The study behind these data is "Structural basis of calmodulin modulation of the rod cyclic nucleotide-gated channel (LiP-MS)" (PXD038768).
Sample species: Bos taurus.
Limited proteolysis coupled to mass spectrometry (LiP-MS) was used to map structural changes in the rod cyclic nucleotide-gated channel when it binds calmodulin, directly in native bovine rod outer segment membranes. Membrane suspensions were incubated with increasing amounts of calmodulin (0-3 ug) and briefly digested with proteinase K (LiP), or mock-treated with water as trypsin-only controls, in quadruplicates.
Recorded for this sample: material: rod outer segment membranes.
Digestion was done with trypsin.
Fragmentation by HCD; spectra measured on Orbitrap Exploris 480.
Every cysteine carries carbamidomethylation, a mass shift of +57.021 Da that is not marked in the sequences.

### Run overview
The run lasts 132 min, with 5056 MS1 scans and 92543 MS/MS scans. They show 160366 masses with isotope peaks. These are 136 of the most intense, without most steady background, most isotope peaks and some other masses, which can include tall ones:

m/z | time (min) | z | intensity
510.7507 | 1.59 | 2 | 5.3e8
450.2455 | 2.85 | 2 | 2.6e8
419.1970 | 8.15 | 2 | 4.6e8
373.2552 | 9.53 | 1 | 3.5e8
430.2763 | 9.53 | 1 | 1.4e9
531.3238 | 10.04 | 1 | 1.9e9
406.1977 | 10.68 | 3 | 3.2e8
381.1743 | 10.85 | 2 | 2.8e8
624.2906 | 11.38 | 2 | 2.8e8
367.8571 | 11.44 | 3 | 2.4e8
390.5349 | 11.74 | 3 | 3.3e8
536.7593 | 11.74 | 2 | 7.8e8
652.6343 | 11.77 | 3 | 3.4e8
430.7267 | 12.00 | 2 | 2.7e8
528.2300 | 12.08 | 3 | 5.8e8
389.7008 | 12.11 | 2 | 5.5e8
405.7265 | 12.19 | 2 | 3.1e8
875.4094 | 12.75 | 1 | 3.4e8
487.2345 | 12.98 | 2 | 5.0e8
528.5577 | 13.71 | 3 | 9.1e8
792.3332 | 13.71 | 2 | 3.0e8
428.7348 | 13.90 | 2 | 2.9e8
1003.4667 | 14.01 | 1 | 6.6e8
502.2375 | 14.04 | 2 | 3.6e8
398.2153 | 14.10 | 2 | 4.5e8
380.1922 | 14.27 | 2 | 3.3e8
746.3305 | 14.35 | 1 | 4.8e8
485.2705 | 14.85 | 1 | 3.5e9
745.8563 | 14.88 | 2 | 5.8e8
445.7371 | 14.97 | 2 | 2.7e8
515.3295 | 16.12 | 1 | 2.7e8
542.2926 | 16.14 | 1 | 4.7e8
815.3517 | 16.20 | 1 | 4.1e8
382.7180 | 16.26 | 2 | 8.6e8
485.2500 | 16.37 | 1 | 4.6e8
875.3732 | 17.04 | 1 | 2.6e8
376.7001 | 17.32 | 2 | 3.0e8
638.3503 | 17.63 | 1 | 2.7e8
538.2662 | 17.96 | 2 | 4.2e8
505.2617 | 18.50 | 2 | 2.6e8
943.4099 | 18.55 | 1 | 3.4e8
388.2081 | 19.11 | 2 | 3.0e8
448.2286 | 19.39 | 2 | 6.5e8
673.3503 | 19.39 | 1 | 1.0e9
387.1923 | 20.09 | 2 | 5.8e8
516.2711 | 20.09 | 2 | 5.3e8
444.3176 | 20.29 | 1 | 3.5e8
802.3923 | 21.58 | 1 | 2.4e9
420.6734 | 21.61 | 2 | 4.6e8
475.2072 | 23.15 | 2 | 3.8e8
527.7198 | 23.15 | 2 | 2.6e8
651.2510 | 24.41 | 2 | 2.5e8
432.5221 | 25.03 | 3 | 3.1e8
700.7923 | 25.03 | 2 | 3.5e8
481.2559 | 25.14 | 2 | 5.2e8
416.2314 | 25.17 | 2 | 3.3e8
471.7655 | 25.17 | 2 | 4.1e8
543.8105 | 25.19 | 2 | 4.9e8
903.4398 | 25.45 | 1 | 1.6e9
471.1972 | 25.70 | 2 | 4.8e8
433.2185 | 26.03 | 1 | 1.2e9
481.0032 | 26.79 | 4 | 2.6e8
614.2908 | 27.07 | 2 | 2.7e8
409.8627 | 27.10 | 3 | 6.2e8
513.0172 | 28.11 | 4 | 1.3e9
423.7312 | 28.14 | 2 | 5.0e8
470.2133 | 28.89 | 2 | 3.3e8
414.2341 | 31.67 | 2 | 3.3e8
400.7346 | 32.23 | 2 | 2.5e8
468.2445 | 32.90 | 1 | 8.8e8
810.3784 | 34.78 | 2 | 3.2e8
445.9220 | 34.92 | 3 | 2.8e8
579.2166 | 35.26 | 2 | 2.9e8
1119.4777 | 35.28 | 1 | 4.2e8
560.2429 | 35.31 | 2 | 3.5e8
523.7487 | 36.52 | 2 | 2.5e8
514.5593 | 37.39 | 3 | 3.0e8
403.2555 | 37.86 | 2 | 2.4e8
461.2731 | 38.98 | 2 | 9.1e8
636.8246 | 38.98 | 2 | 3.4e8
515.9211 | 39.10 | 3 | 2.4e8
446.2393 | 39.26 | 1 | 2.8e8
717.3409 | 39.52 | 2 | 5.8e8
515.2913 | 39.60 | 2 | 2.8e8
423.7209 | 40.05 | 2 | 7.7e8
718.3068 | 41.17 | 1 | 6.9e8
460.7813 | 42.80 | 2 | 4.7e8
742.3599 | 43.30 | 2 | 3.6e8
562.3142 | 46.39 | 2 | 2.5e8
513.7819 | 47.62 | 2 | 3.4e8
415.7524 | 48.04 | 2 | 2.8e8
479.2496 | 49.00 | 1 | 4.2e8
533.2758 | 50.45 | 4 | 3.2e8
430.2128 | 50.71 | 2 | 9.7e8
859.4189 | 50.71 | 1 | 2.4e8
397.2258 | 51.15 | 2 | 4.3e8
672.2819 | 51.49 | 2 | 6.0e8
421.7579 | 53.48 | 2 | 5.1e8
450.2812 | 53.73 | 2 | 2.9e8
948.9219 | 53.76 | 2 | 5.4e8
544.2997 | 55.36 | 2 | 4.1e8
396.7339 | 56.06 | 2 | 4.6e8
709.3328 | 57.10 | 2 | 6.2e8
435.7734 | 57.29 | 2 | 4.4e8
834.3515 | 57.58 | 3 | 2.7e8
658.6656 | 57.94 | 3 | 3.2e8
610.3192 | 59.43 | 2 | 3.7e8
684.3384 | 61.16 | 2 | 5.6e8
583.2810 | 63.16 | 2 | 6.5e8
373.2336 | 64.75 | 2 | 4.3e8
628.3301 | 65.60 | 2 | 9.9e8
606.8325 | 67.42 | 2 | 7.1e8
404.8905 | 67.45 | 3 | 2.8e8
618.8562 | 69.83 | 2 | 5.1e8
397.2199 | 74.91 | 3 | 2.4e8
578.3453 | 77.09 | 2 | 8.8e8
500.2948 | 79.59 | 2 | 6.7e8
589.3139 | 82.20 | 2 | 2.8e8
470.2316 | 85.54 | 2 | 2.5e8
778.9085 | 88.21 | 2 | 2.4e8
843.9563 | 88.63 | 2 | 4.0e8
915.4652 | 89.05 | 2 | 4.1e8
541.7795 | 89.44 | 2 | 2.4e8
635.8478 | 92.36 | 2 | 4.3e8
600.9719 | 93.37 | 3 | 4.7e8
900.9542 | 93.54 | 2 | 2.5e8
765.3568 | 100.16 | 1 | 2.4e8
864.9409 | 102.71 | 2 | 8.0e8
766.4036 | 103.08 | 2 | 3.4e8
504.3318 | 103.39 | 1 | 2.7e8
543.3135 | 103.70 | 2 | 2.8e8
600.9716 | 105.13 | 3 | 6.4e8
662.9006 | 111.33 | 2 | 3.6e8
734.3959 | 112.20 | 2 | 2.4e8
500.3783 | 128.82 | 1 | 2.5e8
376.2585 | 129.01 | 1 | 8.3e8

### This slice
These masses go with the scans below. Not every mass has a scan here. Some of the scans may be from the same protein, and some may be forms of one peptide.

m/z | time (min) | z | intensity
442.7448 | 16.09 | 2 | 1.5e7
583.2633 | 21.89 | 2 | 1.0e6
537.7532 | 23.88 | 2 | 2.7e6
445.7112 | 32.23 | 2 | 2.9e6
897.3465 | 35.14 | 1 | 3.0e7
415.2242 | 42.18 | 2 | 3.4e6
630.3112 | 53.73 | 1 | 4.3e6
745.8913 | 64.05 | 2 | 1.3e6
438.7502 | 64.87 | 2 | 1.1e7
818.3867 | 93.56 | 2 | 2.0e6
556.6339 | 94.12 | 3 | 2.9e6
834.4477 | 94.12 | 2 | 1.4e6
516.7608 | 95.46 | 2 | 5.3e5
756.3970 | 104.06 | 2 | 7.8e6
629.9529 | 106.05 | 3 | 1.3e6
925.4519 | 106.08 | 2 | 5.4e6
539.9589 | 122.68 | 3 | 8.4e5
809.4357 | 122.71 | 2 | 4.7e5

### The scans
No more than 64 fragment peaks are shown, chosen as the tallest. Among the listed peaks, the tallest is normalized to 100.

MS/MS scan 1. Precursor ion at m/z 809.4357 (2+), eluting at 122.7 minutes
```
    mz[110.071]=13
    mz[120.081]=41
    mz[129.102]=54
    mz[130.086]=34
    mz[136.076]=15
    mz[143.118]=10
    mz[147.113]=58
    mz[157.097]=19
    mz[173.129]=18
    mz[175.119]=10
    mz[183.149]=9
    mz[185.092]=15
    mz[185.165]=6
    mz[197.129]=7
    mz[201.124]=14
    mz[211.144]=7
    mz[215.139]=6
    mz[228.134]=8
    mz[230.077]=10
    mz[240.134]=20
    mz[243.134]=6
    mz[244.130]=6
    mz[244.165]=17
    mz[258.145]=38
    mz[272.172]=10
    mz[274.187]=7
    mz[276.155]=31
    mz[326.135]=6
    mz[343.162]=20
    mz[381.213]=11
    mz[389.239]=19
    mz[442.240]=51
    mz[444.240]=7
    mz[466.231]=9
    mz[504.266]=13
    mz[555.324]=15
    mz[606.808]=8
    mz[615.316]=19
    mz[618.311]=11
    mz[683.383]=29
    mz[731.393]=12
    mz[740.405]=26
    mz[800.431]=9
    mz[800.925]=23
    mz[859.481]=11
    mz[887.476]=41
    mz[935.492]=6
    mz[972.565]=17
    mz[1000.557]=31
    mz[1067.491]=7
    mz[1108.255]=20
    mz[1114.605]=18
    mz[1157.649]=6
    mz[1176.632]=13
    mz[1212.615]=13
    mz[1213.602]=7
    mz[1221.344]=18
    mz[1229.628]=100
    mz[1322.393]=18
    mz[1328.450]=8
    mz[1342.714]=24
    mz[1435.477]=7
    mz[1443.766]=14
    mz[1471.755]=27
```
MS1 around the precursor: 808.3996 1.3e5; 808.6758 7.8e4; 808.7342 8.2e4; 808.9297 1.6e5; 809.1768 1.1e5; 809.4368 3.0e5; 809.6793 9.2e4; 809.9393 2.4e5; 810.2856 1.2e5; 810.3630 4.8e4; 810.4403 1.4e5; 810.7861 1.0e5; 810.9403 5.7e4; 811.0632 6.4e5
Candidates:
1) RGLDLQGFLNDLEK	almost certain
Peak assignments:
- imm F, 120.08
- y1-H2O, 129.10
- y1-NH3, 130.09
- y1, 147.11
- int(LE-CO), 215.14
- int(LN), 228.13
- int(ND), 230.08
- int(LE), 243.13
- y2-H2O, 258.15
- y2, 276.16
- int(LND), 343.16
- y3, 389.24
- b4, 442.24
- b8 2+, 444.24
- y4, 504.27
- b5, 555.32
- b11-NH3 2+, 606.81
- b11 2+, 615.32
- y5, 618.31
- b6, 683.38
- y6, 731.39
- b7, 740.41
- precursor-H2O 2+, 800.43
- precursor-NH3 2+, 800.93
- a8, 859.48
- b8, 887.48
- y8, 935.49
- a9, 972.57
- b9, 1000.56
- b10, 1114.61
- y10, 1176.63
- b11, 1229.63
- b12, 1342.71
- a13, 1443.77
- b13, 1471.76

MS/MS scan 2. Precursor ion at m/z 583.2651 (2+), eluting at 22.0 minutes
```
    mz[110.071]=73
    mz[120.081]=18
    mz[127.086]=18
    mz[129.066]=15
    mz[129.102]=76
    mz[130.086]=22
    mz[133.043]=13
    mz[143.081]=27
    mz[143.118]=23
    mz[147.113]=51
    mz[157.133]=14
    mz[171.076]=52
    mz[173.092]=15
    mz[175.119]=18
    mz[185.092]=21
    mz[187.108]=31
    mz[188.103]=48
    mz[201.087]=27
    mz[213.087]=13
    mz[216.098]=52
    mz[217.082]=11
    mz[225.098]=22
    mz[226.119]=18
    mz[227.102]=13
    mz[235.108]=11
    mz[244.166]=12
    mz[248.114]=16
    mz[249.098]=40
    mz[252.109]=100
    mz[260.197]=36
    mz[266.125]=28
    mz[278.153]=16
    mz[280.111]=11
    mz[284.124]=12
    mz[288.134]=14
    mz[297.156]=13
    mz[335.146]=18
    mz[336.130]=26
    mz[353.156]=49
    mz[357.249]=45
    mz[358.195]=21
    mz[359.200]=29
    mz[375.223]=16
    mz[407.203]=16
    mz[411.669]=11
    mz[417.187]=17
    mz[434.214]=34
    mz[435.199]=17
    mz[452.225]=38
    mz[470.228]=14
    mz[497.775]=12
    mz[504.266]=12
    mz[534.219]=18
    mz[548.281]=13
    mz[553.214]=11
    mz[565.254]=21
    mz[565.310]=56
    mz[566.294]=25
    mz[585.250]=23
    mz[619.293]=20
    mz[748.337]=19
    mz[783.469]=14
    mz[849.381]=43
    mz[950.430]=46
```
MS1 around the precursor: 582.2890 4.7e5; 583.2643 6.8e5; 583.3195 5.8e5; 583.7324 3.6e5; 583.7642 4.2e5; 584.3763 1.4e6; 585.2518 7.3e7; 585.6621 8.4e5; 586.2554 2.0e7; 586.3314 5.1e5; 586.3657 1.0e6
Candidates:
1) NTTTEDEDLK	almost certain
Peak assignments:
- y1-H2O, 129.10
- y1-NH3, 130.09
- y1, 147.11
- a2, 188.10
- b2, 216.10
- y2, 260.20
- y3-NH3, 358.20
- y3, 375.22
- y4, 504.27
- y5, 619.29
- y6, 748.34
- y7, 849.38
- y8, 950.43

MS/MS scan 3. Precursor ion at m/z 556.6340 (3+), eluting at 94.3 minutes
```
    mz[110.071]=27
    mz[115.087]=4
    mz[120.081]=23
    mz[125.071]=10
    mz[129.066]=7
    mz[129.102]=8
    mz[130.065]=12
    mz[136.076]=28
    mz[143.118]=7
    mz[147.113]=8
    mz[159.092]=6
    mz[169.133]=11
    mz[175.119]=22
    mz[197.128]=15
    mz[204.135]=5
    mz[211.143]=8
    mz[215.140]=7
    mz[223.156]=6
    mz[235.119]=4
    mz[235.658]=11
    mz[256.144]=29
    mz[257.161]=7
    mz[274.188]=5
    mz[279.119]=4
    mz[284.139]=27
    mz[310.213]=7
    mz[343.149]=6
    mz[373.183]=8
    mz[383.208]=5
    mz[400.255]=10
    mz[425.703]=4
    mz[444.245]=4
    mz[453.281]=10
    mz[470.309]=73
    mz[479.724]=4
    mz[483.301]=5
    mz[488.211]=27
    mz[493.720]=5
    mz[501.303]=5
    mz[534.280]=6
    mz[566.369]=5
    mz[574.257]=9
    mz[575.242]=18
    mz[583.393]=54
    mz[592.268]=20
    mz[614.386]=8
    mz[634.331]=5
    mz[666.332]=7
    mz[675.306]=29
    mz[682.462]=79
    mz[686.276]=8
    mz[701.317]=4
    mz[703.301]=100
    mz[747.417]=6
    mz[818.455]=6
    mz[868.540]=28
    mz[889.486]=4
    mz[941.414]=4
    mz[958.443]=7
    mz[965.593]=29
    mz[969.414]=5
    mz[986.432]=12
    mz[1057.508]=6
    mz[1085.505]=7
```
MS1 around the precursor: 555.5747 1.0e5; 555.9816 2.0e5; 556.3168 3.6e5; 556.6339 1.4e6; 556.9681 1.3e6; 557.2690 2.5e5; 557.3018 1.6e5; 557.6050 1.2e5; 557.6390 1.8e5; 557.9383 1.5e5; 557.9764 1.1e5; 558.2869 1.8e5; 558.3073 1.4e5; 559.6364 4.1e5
Candidates:
1) RTDDSQPWVLPVVR	almost certain
Peak assignments:
- imm W, 159.09
- int(PV-CO), 169.13
- y1, 175.12
- int(PV), 197.13
- int(LP), 211.14
- y4 2+, 235.66
- int(PW-CO), 256.14
- y2-NH3, 257.16
- y2, 274.19
- b5-H2O 2+, 279.12
- int(PW), 284.14
- int(VLP), 310.21
- b6-H2O 2+, 343.15
- b3, 373.18
- int(PWV), 383.21
- y4-NH3, 453.28
- y4, 470.31
- y8 2+, 483.30
- b4, 488.21
- b8 2+, 493.72
- y5-NH3, 566.37
- b5, 575.24
- y5, 583.39
- a6, 675.31
- y6, 682.46
- b6-NH3, 686.28
- b6, 703.30
- y7, 868.54
- a8, 958.44
- y8, 965.59
- b8-NH3, 969.41
- b8, 986.43
- a9, 1057.51
- b9, 1085.51

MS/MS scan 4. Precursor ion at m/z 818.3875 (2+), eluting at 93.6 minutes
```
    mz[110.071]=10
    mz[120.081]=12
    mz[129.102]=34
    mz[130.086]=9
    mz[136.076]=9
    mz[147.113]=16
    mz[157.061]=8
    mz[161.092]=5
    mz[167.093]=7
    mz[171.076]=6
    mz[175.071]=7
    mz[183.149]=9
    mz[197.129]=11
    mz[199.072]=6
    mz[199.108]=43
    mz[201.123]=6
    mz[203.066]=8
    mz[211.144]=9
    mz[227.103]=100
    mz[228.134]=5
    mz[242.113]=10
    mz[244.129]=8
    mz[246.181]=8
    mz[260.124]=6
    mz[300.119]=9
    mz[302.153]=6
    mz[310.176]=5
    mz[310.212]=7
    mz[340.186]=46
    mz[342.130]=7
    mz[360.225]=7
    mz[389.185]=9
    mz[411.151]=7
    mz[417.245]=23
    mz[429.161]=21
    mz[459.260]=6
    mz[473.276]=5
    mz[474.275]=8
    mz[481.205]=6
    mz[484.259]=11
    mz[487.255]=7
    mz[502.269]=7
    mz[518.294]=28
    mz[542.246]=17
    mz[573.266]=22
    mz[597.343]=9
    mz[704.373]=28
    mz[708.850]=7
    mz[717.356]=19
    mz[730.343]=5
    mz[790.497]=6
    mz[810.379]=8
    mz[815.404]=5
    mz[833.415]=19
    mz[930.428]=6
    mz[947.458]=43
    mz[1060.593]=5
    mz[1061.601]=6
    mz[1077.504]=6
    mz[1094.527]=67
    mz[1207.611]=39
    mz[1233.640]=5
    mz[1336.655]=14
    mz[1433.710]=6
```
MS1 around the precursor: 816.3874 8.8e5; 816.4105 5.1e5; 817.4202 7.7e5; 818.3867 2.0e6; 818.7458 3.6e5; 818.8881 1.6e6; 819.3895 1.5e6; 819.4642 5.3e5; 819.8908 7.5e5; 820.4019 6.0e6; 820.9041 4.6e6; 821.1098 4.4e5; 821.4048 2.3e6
Candidates:
1) SDPELFNEWTGNVK	almost certain
Peak assignments:
- imm F, 120.08
- y1-H2O, 129.10
- y1-NH3, 130.09
- y1, 147.11
- a2, 175.07
- int(PE-CO), 199.11
- b2, 203.07
- int(PE), 227.10
- y2, 246.18
- b3, 300.12
- int(PEL), 340.19
- int(DPE), 342.13
- y3, 360.23
- b4-H2O, 411.15
- y4, 417.25
- b4, 429.16
- int(PELF), 487.26
- y5, 518.29
- b5, 542.25
- y6, 704.37
- y12-NH3 2+, 708.85
- y12 2+, 717.36
- int(PELFNE), 730.34
- y7-H2O, 815.40
- y7, 833.42
- y8-NH3, 930.43
- y8, 947.46
- y9-NH3, 1077.50
- y9, 1094.53
- y10, 1207.61
- y11, 1336.66
- y12, 1433.71

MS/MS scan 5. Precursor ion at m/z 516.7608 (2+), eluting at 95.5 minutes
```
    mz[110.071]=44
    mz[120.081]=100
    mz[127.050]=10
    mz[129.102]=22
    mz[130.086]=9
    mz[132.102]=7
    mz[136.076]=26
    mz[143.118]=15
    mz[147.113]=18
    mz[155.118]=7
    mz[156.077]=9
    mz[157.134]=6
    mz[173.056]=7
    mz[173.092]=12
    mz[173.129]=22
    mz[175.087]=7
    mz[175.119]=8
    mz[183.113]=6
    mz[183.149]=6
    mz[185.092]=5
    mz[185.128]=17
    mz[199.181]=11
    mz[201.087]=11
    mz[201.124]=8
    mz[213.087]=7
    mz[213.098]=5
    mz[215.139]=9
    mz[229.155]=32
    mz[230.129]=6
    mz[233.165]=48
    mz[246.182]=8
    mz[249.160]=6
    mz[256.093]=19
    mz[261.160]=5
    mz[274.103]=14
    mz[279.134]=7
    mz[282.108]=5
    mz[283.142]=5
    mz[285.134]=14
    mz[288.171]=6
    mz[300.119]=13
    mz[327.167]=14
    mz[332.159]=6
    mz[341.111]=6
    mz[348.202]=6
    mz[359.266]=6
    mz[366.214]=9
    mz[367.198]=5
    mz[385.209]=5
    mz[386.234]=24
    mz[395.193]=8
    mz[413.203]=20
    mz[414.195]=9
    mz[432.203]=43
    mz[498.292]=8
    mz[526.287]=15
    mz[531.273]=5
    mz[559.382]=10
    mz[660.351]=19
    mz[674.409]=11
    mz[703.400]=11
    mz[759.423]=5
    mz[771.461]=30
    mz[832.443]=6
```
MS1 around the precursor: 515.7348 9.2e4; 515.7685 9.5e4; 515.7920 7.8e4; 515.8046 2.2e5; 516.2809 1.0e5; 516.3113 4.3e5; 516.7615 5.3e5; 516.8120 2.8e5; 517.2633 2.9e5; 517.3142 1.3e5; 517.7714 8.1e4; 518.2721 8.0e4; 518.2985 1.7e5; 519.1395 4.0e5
Candidates:
1) GDTVFFHPL	almost certain
Peak assignments:
- imm H, 110.07
- imm F, 120.08
- y1, 132.10
- b2, 173.06
- y2, 229.16
- b3-H2O, 256.09
- b3, 274.10
- y3-H2O, 348.20
- y3, 366.21
- int(FFH), 432.20
- int(VFFH), 531.27
- y5, 660.35
- y6, 759.42

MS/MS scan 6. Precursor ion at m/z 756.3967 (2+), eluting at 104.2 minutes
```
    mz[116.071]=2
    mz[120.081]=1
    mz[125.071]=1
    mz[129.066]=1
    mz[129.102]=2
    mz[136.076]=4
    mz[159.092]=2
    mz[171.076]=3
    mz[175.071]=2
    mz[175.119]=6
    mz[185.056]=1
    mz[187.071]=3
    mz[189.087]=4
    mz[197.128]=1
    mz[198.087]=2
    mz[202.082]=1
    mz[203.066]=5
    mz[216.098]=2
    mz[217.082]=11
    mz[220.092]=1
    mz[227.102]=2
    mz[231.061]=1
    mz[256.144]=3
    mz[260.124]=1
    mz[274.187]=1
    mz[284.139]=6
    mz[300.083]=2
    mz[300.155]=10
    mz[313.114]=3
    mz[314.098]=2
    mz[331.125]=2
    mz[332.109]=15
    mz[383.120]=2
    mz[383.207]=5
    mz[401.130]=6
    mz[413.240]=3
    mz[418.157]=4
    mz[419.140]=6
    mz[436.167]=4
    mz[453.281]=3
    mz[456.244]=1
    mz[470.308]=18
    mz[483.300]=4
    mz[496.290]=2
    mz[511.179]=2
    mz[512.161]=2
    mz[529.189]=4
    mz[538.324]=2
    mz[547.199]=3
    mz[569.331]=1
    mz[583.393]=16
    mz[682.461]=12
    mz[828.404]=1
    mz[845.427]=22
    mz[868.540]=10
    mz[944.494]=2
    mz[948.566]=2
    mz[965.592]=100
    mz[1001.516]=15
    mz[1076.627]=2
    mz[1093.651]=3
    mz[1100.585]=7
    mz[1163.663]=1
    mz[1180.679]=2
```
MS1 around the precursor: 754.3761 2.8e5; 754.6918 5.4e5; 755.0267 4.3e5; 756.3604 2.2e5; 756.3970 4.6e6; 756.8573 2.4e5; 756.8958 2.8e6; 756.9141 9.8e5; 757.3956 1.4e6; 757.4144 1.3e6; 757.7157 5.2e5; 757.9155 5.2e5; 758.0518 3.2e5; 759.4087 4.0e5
Against scan 3, this peptide measures about 156.10 Da lighter. The peaks in common include that scan's y1, y2, y4, y5, y6, y7, y8 and y8 2+. Moved by the same mass: that scan's b3 to 217.08 (b2 here), b4 to 332.11 (b3 here), b5 to 419.14 (b4 here), b6 to 547.20 (b5 here).
Candidates:
1) TDDSQPWVLPVVR	almost certain
Peak assignments:
- imm W, 159.09
- int(DS-CO), 175.07
- y1, 175.12
- int(DS-H2O), 185.06
- a2, 189.09
- int(PV), 197.13
- int(SQ-H2O), 198.09
- int(DS), 203.07
- int(SQ), 216.10
- b2, 217.08
- int(DD), 231.06
- int(PW-CO), 256.14
- y2, 274.19
- int(PW), 284.14
- int(DSQ-H2O), 313.11
- b3-H2O, 314.10
- int(DSQ), 331.13
- b3, 332.11
- int(PWV), 383.21
- b4-H2O, 401.13
- b4, 419.14
- y4-NH3, 453.28
- y4, 470.31
- y8 2+, 483.30
- int(PWVL), 496.29
- b5-H2O, 529.19
- b5, 547.20
- y5, 583.39
- y6, 682.46
- y7, 868.54
- y8-NH3, 948.57
- y8, 965.59
- y9-NH3, 1076.63
- y9, 1093.65
- y10-NH3, 1163.66
- y10, 1180.68
Probably co-isolated: DALLVGVPAGSNPFR, 2+, precursor 756.91. Ions: b2 187.07, b3 300.16, b4 413.24, b6 569.33, y8 845.43, y9 944.49, y10 1001.52, y11 1100.59

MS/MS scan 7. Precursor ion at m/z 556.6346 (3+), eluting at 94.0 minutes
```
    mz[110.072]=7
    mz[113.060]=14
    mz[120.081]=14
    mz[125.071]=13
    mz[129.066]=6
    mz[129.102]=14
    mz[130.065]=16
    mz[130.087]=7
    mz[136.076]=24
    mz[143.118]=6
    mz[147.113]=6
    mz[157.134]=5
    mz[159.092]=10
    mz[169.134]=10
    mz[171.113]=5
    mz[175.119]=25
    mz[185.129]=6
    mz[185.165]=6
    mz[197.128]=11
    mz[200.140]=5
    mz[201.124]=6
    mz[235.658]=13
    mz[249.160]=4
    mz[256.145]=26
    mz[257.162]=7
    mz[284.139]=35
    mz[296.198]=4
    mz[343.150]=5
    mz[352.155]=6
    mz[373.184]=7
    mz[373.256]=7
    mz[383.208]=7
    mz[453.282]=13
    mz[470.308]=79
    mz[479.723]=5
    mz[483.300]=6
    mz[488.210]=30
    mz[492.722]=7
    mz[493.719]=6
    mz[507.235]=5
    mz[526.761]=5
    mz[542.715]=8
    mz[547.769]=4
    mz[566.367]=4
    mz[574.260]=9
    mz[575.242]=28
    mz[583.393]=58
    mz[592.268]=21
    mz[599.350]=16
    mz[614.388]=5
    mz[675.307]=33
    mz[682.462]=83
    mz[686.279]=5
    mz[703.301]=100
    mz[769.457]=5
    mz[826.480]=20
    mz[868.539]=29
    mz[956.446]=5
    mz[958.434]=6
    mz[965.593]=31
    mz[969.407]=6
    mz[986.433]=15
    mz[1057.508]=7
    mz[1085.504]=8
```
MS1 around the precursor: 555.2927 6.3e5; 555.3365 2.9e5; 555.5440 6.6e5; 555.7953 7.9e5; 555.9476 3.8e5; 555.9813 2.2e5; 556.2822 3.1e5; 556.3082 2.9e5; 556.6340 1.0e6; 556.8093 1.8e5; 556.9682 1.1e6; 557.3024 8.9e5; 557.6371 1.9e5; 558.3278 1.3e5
Same precursor as scan 3 and at about the same time. The peaks in common include scan 3's y1, y4, y4 2+, y5, y6, y7, y8 and y8 2+.
Candidates:
1) RTDDSQPWVLPVVR	almost certain
Peak assignments:
- imm W, 159.09
- int(PV-CO), 169.13
- y1, 175.12
- int(PV), 197.13
- y4 2+, 235.66
- int(PW-CO), 256.15
- y2-NH3, 257.16
- int(PW), 284.14
- int(PVV), 296.20
- b6-H2O 2+, 343.15
- b6 2+, 352.16
- b3, 373.18
- y3, 373.26
- int(PWV), 383.21
- y4-NH3, 453.28
- y4, 470.31
- y8 2+, 483.30
- b4, 488.21
- b8 2+, 493.72
- y5-NH3, 566.37
- b5, 575.24
- y5, 583.39
- a6, 675.31
- y6, 682.46
- b6-NH3, 686.28
- b6, 703.30
- y7, 868.54
- a8, 958.43
- y8, 965.59
- b8-NH3, 969.41
- b8, 986.43
- a9, 1057.51
- b9, 1085.50

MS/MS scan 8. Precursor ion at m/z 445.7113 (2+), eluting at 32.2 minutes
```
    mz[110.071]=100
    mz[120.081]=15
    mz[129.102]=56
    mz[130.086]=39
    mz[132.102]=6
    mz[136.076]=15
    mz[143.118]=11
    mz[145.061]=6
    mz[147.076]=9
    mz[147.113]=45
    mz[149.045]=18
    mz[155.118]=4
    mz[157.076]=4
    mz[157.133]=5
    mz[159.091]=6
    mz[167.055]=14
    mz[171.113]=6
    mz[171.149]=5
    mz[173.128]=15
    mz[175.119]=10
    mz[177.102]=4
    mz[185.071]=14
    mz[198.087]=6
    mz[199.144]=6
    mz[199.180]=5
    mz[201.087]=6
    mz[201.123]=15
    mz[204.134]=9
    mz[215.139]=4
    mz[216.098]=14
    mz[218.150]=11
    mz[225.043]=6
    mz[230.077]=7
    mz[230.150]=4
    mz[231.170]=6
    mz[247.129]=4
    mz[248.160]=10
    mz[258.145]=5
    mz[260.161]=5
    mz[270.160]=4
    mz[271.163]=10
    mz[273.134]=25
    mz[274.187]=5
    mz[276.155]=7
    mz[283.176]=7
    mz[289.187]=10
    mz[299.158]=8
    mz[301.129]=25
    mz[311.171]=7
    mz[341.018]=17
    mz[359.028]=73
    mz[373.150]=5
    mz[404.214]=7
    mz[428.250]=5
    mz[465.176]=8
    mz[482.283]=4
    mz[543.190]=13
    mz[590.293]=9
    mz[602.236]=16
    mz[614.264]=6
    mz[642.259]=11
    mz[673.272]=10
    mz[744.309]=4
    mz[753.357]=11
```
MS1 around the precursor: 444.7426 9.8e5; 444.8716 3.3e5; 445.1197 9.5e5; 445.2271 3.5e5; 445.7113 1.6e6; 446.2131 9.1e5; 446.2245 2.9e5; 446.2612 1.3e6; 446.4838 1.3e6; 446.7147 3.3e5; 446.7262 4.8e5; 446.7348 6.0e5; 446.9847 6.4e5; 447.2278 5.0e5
Candidates:
1) HYWDAAK	almost certain
Peak assignments:
- imm H, 110.07
- y1-H2O, 129.10
- y1-NH3, 130.09
- imm Y, 136.08
- y1, 147.11
- imm W, 159.09
- y2-NH3, 201.12
- y2, 218.15
- a2, 273.13
- y3, 289.19
- b2, 301.13
- int(WDA), 373.15
- y4, 404.21
- int(YWD), 465.18
- y5, 590.29
- b4, 602.24
- b5, 673.27
- b6, 744.31
- y6, 753.36

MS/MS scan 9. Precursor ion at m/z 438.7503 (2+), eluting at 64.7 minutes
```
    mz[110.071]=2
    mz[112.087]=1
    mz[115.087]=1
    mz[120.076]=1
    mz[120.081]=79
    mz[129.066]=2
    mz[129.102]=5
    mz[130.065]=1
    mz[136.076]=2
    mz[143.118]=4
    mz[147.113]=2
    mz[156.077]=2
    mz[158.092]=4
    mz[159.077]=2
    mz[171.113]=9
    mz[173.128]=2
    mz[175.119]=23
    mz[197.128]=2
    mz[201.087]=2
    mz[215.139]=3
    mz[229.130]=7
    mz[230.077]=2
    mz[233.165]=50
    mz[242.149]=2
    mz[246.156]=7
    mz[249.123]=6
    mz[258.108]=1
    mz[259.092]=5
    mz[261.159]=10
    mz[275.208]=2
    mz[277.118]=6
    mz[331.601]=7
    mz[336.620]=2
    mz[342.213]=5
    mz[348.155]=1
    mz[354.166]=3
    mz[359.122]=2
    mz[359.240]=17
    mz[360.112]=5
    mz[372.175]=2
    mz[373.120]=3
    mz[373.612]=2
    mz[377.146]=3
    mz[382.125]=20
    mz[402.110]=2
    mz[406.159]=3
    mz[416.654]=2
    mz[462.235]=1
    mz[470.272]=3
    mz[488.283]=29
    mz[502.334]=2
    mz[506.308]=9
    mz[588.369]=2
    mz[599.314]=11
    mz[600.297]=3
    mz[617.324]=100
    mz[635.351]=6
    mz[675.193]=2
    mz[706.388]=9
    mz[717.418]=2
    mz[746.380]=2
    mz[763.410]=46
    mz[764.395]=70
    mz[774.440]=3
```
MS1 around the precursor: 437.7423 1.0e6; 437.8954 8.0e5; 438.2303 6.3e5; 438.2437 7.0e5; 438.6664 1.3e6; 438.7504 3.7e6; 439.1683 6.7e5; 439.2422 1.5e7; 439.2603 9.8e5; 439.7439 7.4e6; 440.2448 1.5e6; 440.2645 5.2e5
Candidates:
1) IGAEFLAR	almost certain
Peak assignments:
- imm R-NH3, 112.09
- imm F, 120.08
- a2, 143.12
- y1-NH3, 158.09
- b2, 171.11
- y1, 175.12
- y2-NH3, 229.13
- b3, 242.15
- y2, 246.16
- int(GAE), 258.11
- y3-NH3, 342.21
- int(AEF), 348.16
- y3, 359.24
- y4, 506.31
- y5, 635.35
- y6, 706.39
- y7-NH3, 746.38
- y7, 763.41

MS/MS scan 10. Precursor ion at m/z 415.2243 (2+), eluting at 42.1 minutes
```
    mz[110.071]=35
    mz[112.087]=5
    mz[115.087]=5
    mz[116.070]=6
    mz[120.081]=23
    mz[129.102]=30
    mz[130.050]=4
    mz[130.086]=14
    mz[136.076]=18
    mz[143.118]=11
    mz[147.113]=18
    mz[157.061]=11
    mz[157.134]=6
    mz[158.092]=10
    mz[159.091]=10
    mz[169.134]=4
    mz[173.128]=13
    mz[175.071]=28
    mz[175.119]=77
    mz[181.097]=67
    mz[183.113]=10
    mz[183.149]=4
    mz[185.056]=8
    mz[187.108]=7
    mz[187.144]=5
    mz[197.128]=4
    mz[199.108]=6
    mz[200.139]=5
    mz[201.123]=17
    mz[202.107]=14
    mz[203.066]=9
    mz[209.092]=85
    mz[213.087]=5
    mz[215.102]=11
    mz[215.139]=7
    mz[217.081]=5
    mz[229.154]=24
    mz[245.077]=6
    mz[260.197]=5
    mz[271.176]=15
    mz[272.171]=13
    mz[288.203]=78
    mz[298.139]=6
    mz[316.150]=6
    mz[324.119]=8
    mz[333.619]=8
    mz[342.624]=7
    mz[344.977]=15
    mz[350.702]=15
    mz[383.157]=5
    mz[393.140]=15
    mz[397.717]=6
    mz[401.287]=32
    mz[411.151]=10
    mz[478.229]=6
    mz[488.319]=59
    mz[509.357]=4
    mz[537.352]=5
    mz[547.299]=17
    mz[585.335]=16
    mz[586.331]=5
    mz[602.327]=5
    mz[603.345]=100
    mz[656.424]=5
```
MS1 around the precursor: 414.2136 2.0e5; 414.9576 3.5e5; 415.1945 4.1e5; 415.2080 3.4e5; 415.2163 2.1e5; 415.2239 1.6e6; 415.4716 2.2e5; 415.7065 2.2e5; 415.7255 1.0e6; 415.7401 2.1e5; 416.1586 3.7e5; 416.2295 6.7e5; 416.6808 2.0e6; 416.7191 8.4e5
Candidates:
1) EPDSILR	almost certain
Peak assignments:
- imm R-NH3, 112.09
- y1-NH3, 158.09
- int(SI-CO), 173.13
- int(DS-CO), 175.07
- y1, 175.12
- int(SI-H2O), 183.11
- int(DS-H2O), 185.06
- a2, 199.11
- int(SI), 201.12
- int(DS), 203.07
- b2-H2O, 209.09
- int(PD), 213.09
- y2-NH3, 271.18
- y2, 288.20
- int(DSI-H2O), 298.14
- int(DSI), 316.15
- b3-H2O, 324.12
- y6 2+, 350.70
- y3, 401.29
- b4-H2O, 411.15
- y4, 488.32
- y5-H2O, 585.34
- y5, 603.35

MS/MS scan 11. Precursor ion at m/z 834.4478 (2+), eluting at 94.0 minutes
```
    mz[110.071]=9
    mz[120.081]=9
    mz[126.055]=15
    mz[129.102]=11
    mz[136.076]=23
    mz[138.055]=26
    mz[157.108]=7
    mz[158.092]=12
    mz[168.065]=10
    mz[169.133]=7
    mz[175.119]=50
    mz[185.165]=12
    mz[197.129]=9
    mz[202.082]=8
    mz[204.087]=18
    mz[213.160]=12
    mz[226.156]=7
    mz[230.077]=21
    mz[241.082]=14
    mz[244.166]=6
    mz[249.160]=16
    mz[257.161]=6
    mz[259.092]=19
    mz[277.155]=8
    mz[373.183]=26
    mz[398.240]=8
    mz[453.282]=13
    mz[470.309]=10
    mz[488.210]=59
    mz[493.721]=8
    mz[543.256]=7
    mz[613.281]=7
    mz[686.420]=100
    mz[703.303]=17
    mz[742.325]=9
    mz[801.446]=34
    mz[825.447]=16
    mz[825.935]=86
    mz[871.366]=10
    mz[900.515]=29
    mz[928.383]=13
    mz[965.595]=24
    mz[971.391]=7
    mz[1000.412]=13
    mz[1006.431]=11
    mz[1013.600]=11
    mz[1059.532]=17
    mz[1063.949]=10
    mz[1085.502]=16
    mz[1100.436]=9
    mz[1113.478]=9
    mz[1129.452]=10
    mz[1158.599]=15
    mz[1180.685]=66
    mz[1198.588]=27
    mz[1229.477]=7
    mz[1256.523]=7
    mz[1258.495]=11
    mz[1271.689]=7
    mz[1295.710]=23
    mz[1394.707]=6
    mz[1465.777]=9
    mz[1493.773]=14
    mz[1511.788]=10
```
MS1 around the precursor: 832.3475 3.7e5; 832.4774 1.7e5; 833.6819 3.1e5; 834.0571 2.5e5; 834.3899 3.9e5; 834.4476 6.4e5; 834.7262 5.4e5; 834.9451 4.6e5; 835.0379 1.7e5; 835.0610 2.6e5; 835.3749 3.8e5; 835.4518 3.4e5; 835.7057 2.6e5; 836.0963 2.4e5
The same neutral mass as scan 3, at another charge and at about the same time. Shared peaks include that scan's b3, b4, b6, b8 2+, b9, y1, y4 and y8.
Candidates:
1) RTDDSQPWVLPVVR	almost certain
Peak assignments:
- y1-H2O, 157.11
- y1-NH3, 158.09
- int(PV-CO), 169.13
- y1, 175.12
- int(VL-CO), 185.17
- int(PV), 197.13
- int(VL), 213.16
- y2-NH3, 257.16
- b3, 373.18
- y4-NH3, 453.28
- y4, 470.31
- b4, 488.21
- b8 2+, 493.72
- b9 2+, 543.26
- b6, 703.30
- precursor-H2O 2+, 825.45
- precursor-NH3 2+, 825.94
- y8, 965.60
- b9, 1085.50
- y10, 1180.69
- b10, 1198.59
- y11, 1295.71
- b12, 1394.71
- a13, 1465.78
- b13, 1493.77
- y13, 1511.79

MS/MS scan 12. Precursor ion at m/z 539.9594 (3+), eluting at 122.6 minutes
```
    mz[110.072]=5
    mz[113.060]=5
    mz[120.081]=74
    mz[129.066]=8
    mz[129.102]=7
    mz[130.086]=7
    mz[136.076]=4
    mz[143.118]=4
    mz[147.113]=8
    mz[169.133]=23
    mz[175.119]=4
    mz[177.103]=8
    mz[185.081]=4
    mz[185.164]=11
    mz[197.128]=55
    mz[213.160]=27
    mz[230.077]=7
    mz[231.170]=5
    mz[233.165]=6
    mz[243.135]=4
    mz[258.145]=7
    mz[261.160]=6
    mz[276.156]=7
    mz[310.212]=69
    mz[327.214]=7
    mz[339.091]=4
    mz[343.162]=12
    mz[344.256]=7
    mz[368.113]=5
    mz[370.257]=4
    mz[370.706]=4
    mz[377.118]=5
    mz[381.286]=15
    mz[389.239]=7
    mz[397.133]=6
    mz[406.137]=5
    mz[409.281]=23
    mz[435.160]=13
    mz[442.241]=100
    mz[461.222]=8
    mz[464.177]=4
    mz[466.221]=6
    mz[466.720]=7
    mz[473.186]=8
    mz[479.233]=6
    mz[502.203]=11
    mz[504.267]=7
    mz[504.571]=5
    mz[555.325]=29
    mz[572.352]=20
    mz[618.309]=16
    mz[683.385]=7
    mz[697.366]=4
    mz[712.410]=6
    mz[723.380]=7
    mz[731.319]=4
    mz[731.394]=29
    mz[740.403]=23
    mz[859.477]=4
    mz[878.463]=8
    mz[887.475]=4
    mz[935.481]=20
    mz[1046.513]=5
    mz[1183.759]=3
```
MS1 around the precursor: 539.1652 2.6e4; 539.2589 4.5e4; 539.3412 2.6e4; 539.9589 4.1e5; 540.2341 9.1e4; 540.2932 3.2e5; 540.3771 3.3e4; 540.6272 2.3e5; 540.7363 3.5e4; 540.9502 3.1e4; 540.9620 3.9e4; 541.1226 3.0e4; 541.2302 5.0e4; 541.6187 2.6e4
Same neutral mass as scan 1, in a different charge state and at about the same time. Shared peaks include that scan's b8, y1, y2, y3, y4, y5, y6 and y8.
Candidates:
1) RGLDLQGFLNDLEK	almost certain
Peak assignments:
- imm F, 120.08
- y1-H2O, 129.10
- y1-NH3, 130.09
- y1, 147.11
- int(ND), 230.08
- int(FL-CO), 233.17
- int(LE), 243.14
- y2-H2O, 258.15
- int(FL), 261.16
- y2, 276.16
- b3, 327.21
- int(LND), 343.16
- b7 2+, 370.71
- y3, 389.24
- b4, 442.24
- y4, 504.27
- b5, 555.33
- y5, 618.31
- b6, 683.39
- a7, 712.41
- b7-NH3, 723.38
- y6, 731.39
- b7, 740.40
- a8, 859.48
- y7, 878.46
- b8, 887.48
- y8, 935.48
- y9-NH3, 1046.51

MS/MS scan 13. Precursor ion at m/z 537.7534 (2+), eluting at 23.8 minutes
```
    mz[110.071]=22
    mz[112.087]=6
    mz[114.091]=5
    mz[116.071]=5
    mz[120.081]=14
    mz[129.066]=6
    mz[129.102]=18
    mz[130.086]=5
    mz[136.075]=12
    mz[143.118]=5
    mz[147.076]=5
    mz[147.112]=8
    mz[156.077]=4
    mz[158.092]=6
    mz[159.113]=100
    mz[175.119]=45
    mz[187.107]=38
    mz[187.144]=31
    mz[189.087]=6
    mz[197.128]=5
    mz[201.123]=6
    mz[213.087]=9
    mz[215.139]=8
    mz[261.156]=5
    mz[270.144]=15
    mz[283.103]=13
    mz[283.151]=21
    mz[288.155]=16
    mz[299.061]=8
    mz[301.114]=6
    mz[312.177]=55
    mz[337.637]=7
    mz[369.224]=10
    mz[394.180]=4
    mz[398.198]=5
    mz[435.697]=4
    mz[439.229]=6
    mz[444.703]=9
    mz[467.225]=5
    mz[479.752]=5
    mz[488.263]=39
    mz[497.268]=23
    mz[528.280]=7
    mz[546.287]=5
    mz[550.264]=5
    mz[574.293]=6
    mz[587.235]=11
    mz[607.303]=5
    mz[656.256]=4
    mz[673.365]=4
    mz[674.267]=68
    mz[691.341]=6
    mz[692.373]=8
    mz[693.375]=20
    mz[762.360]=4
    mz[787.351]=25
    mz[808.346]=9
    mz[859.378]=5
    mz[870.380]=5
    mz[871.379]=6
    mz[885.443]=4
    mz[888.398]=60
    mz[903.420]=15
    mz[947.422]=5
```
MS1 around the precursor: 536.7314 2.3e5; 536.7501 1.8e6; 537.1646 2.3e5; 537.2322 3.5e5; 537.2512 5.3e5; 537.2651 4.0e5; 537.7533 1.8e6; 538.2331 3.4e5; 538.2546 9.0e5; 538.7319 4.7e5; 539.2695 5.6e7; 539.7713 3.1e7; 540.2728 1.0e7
Candidates:
1) SVTLSCDHR	almost certain
Peak assignments:
- imm H, 110.07
- imm R-NH3, 112.09
- y1-NH3, 158.09
- a2, 159.11
- y1, 175.12
- b2, 187.11
- int(TL-CO), 187.14
- int(TL-H2O), 197.13
- int(VT), 201.12
- int(TL), 215.14
- b3-H2O, 270.14
- b3, 288.16
- y2, 312.18
- y5 2+, 337.64
- y6 2+, 394.18
- y7-H2O 2+, 435.70
- y7 2+, 444.70
- y4, 587.24
- y5-H2O, 656.26
- y5, 674.27
- y6, 787.35
- y7-H2O, 870.38
- y7-NH3, 871.38
- y7, 888.40

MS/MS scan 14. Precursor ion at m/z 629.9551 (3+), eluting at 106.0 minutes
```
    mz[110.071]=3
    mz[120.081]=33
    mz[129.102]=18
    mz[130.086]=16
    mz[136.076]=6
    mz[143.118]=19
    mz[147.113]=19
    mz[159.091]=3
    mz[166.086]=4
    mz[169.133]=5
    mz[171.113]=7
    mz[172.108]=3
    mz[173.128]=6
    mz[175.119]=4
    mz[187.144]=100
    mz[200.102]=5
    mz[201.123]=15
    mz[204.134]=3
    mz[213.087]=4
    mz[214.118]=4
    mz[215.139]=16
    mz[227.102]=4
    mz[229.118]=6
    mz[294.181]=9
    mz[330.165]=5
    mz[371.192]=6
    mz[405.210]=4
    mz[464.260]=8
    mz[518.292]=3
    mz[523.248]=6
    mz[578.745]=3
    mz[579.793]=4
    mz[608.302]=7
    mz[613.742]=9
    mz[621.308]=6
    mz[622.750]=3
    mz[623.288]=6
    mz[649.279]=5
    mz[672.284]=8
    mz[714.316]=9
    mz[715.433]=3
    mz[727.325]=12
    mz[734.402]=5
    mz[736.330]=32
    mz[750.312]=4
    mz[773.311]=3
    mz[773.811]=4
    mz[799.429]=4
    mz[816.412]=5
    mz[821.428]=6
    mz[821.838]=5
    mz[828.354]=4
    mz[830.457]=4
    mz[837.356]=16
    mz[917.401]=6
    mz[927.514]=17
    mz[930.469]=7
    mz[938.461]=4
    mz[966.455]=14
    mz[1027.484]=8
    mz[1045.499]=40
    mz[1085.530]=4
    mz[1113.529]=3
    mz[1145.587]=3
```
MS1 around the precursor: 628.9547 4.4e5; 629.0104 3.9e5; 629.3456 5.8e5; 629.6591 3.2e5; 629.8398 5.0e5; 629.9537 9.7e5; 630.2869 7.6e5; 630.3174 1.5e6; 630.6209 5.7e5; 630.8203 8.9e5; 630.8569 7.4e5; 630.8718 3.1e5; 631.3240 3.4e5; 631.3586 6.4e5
Candidates:
1) TLSDPELFNEWTGNVK + a potassium ion in place of a proton (+37.956 Da) (site open)	less likely
Peak assignments:
- imm F, 120.08
- y1-H2O, 129.10
- y1-NH3, 130.09
- y1, 147.11
- imm W, 159.09
- int(LS-CO), 173.13
- a2, 187.14
- int(LS), 201.12
- int(DP), 213.09
- int(NV), 214.12
- b2, 215.14
- int(PE), 227.10
- y5, 518.29
- y10 2+, 623.29
- y12-H2O 2+, 727.33
- y12 2+, 736.33
- y14-H2O 2+, 828.35
- y14 2+, 837.36

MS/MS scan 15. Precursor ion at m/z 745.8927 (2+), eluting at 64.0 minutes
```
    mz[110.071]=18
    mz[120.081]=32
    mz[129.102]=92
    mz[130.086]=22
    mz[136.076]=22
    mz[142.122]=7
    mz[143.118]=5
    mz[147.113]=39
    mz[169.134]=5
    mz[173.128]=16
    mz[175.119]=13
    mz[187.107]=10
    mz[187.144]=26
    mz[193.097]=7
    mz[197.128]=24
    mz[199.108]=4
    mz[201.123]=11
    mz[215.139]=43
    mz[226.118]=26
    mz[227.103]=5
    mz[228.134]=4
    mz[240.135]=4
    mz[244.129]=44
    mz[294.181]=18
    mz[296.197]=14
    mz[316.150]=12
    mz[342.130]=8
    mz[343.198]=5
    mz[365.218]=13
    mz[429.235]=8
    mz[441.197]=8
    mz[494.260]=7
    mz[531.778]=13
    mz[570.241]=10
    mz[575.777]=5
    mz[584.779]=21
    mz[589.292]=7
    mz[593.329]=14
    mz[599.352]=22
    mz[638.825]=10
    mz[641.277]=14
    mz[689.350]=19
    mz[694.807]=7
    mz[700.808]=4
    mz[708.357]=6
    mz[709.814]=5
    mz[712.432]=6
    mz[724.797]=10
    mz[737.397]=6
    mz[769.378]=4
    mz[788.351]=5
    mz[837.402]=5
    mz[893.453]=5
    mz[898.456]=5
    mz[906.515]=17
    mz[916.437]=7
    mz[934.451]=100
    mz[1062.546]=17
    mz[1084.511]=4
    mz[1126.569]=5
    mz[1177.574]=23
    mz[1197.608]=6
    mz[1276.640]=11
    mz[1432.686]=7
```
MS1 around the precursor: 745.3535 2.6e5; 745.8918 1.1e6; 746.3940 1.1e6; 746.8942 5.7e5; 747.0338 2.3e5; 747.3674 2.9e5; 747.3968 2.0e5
Candidates:
1) ITVDKPEDVEAFK	almost certain
Peak assignments:
- imm F, 120.08
- y1-H2O, 129.10
- y1-NH3, 130.09
- y1, 147.11
- int(TV-CO), 173.13
- a2, 187.14
- b2-H2O, 197.13
- int(PE-CO), 199.11
- int(TV), 201.12
- b2, 215.14
- int(PE), 227.10
- int(DK), 244.13
- y2, 294.18
- b3-H2O, 296.20
- int(TVD), 316.15
- int(PED), 342.13
- int(VDK), 343.20
- y3, 365.22
- b4, 429.24
- int(PEDV), 441.20
- y4, 494.26
- y9 2+, 531.78
- int(PEDVE), 570.24
- y10 2+, 589.29
- y5, 593.33
- y11 2+, 638.83
- int(PEDVEA), 641.28
- y12 2+, 689.35
- y6, 708.36
- y7, 837.40
- b8, 898.46
- y8-H2O, 916.44
- y8, 934.45
- y9, 1062.55
- b10, 1126.57
- y10, 1177.57
- b11, 1197.61
- y11, 1276.64

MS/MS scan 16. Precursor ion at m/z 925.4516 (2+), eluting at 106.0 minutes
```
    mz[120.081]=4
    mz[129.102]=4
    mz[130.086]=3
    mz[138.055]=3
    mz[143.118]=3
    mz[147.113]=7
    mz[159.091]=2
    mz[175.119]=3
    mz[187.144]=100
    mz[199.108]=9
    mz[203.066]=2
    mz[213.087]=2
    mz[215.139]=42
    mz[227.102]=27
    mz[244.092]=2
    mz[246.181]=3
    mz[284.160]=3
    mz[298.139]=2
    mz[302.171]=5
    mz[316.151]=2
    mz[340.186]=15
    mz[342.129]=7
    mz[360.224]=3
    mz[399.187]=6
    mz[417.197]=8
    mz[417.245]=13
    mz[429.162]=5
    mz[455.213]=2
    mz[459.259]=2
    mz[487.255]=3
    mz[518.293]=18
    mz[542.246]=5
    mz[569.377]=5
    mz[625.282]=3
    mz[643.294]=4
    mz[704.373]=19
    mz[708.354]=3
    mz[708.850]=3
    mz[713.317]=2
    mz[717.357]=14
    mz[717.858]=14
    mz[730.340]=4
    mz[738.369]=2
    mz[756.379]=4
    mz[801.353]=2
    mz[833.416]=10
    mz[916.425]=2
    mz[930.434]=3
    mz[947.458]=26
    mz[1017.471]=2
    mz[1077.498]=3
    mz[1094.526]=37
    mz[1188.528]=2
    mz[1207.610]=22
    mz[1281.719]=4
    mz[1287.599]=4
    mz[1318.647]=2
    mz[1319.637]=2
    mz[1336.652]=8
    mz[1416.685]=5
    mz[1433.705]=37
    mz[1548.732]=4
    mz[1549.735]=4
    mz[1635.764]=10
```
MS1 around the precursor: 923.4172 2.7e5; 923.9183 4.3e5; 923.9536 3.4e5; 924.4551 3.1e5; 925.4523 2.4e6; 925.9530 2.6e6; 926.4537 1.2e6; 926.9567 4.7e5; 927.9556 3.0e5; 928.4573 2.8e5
Relative to scan 4, this peptide measures about 214.13 Da heavier. The peaks in common include that scan's y6, y7, y8, y9, y10, y11, y12 and y12 2+. Moved by the same mass: that scan's b2 to 417.20 (b4 here), b4 to 643.29 (b6 here), b5 to 756.38 (b7 here).
Candidates:
1) TLSDPELFNEWTGNVK	almost certain
Peak assignments:
- imm F, 120.08
- y1-H2O, 129.10
- y1-NH3, 130.09
- y1, 147.11
- imm W, 159.09
- a2, 187.14
- int(PE-CO), 199.11
- int(SD), 203.07
- int(DP), 213.09
- b2, 215.14
- int(PE), 227.10
- int(NE), 244.09
- y2, 246.18
- b3-H2O, 284.16
- int(LSD-H2O), 298.14
- b3, 302.17
- int(LSD), 316.15
- int(PEL), 340.19
- int(DPE), 342.13
- y3, 360.22
- b4-H2O, 399.19
- b4, 417.20
- y4, 417.25
- int(SDPE), 429.16
- int(DPEL), 455.21
- int(PELF), 487.26
- y5, 518.29
- b6-H2O, 625.28
- b6, 643.29
- y6, 704.37
- y12-H2O 2+, 708.35
- y12-NH3 2+, 708.85
- y12 2+, 717.36
- y12 2+ isotope, 717.86
- int(PELFNE), 730.34
- b7-H2O, 738.37
- b7, 756.38
- y7, 833.42
- y8-NH3, 930.43
- y8, 947.46
- y9-NH3, 1077.50
- y9, 1094.53
- y10, 1207.61
- y11-H2O, 1318.65
- y11-NH3, 1319.64
- y11, 1336.65
- y12-NH3, 1416.69
- y12, 1433.71
- y13, 1548.73
- y13 isotope, 1549.74
- y14, 1635.76

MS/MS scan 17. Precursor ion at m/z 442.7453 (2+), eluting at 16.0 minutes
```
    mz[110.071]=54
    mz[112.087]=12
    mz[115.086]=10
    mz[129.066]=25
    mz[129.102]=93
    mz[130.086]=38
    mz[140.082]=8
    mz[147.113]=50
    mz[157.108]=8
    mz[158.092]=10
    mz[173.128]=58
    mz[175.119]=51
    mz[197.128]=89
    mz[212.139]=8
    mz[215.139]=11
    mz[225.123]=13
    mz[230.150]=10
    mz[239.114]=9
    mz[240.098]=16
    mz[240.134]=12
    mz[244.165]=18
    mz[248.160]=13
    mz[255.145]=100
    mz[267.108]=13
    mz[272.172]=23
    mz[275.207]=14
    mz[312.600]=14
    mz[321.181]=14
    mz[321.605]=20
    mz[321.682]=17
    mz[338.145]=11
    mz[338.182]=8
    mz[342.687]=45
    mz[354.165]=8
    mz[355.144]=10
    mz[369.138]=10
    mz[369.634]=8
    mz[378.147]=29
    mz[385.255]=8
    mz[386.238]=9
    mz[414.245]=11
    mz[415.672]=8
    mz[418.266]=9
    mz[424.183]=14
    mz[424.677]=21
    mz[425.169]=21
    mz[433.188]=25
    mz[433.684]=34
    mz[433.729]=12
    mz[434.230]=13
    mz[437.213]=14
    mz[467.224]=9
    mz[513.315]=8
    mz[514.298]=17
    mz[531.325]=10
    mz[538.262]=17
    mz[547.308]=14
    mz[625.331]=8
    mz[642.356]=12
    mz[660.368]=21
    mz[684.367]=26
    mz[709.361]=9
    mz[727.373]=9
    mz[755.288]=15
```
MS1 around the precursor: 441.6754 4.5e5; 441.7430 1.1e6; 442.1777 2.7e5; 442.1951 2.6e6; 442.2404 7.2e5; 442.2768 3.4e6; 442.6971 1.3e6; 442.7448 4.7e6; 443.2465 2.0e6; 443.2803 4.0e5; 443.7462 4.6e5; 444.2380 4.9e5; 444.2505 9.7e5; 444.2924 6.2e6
Candidates:
1) SIHEAVTK	almost certain
Peak assignments:
- imm H, 110.07
- y1-H2O, 129.10
- y1-NH3, 130.09
- y1, 147.11
- a2, 173.13
- y2-H2O, 230.15
- y2, 248.16
- int(HEA), 338.15
- b3, 338.18
- y6 2+, 342.69
- y4, 418.27
- precursor-NH3 2+, 434.23
- int(HEAV), 437.21
- b4, 467.22
- b5, 538.26
- y5, 547.31
- y6, 684.37

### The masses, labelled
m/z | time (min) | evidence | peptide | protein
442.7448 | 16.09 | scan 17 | SIHEAVTK | GOT1
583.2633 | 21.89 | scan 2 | NTTTEDEDLK | CAMK2G
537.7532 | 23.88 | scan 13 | SVTLSCDHR | DLAT
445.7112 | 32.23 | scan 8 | HYWDAAK | GOT1
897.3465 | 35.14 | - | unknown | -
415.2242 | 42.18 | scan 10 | EPDSILR | GOT1
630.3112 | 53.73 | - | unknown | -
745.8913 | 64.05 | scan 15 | ITVDKPEDVEAFK | DLAT
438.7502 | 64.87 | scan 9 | IGAEFLAR | GOT1
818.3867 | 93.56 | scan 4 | SDPELFNEWTGNVK | GOT1
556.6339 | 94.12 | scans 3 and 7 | RTDDSQPWVLPVVR | GOT1
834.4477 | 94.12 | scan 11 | RTDDSQPWVLPVVR | GOT1
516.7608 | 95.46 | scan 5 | GDTVFFHPL | PHYH
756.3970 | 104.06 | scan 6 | TDDSQPWVLPVVR | GOT1
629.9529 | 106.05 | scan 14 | TLSDPELFNEWTGNVK with a potassium ion in place of a proton (+37.956 Da); the site is not settled (only a guess) | GOT1, if the peptide is right
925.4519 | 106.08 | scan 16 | TLSDPELFNEWTGNVK | GOT1
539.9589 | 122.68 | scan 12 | RGLDLQGFLNDLEK | GOT1
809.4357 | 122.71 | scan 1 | RGLDLQGFLNDLEK | GOT1

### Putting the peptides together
- Scans 1, 3, 4, 6, 7, 8, 9, 10, 11, 12, 16 and 17: 9 peptides of Aspartate aminotransferase, cytoplasmic (GOT1, P33097). These scans cover residues 42-55, 115-122, 160-180, 277-283, 310-325 and 404-411 of its 413 residues. Scan 14 may belong here too.
- Scans 13 and 15: 2 peptides of Dihydrolipoyllysine-residue acetyltransferase component of pyruvate dehydrogenase complex (DLAT, P11180). These scans cover residues 165-177 and 613-621 of its 647 residues.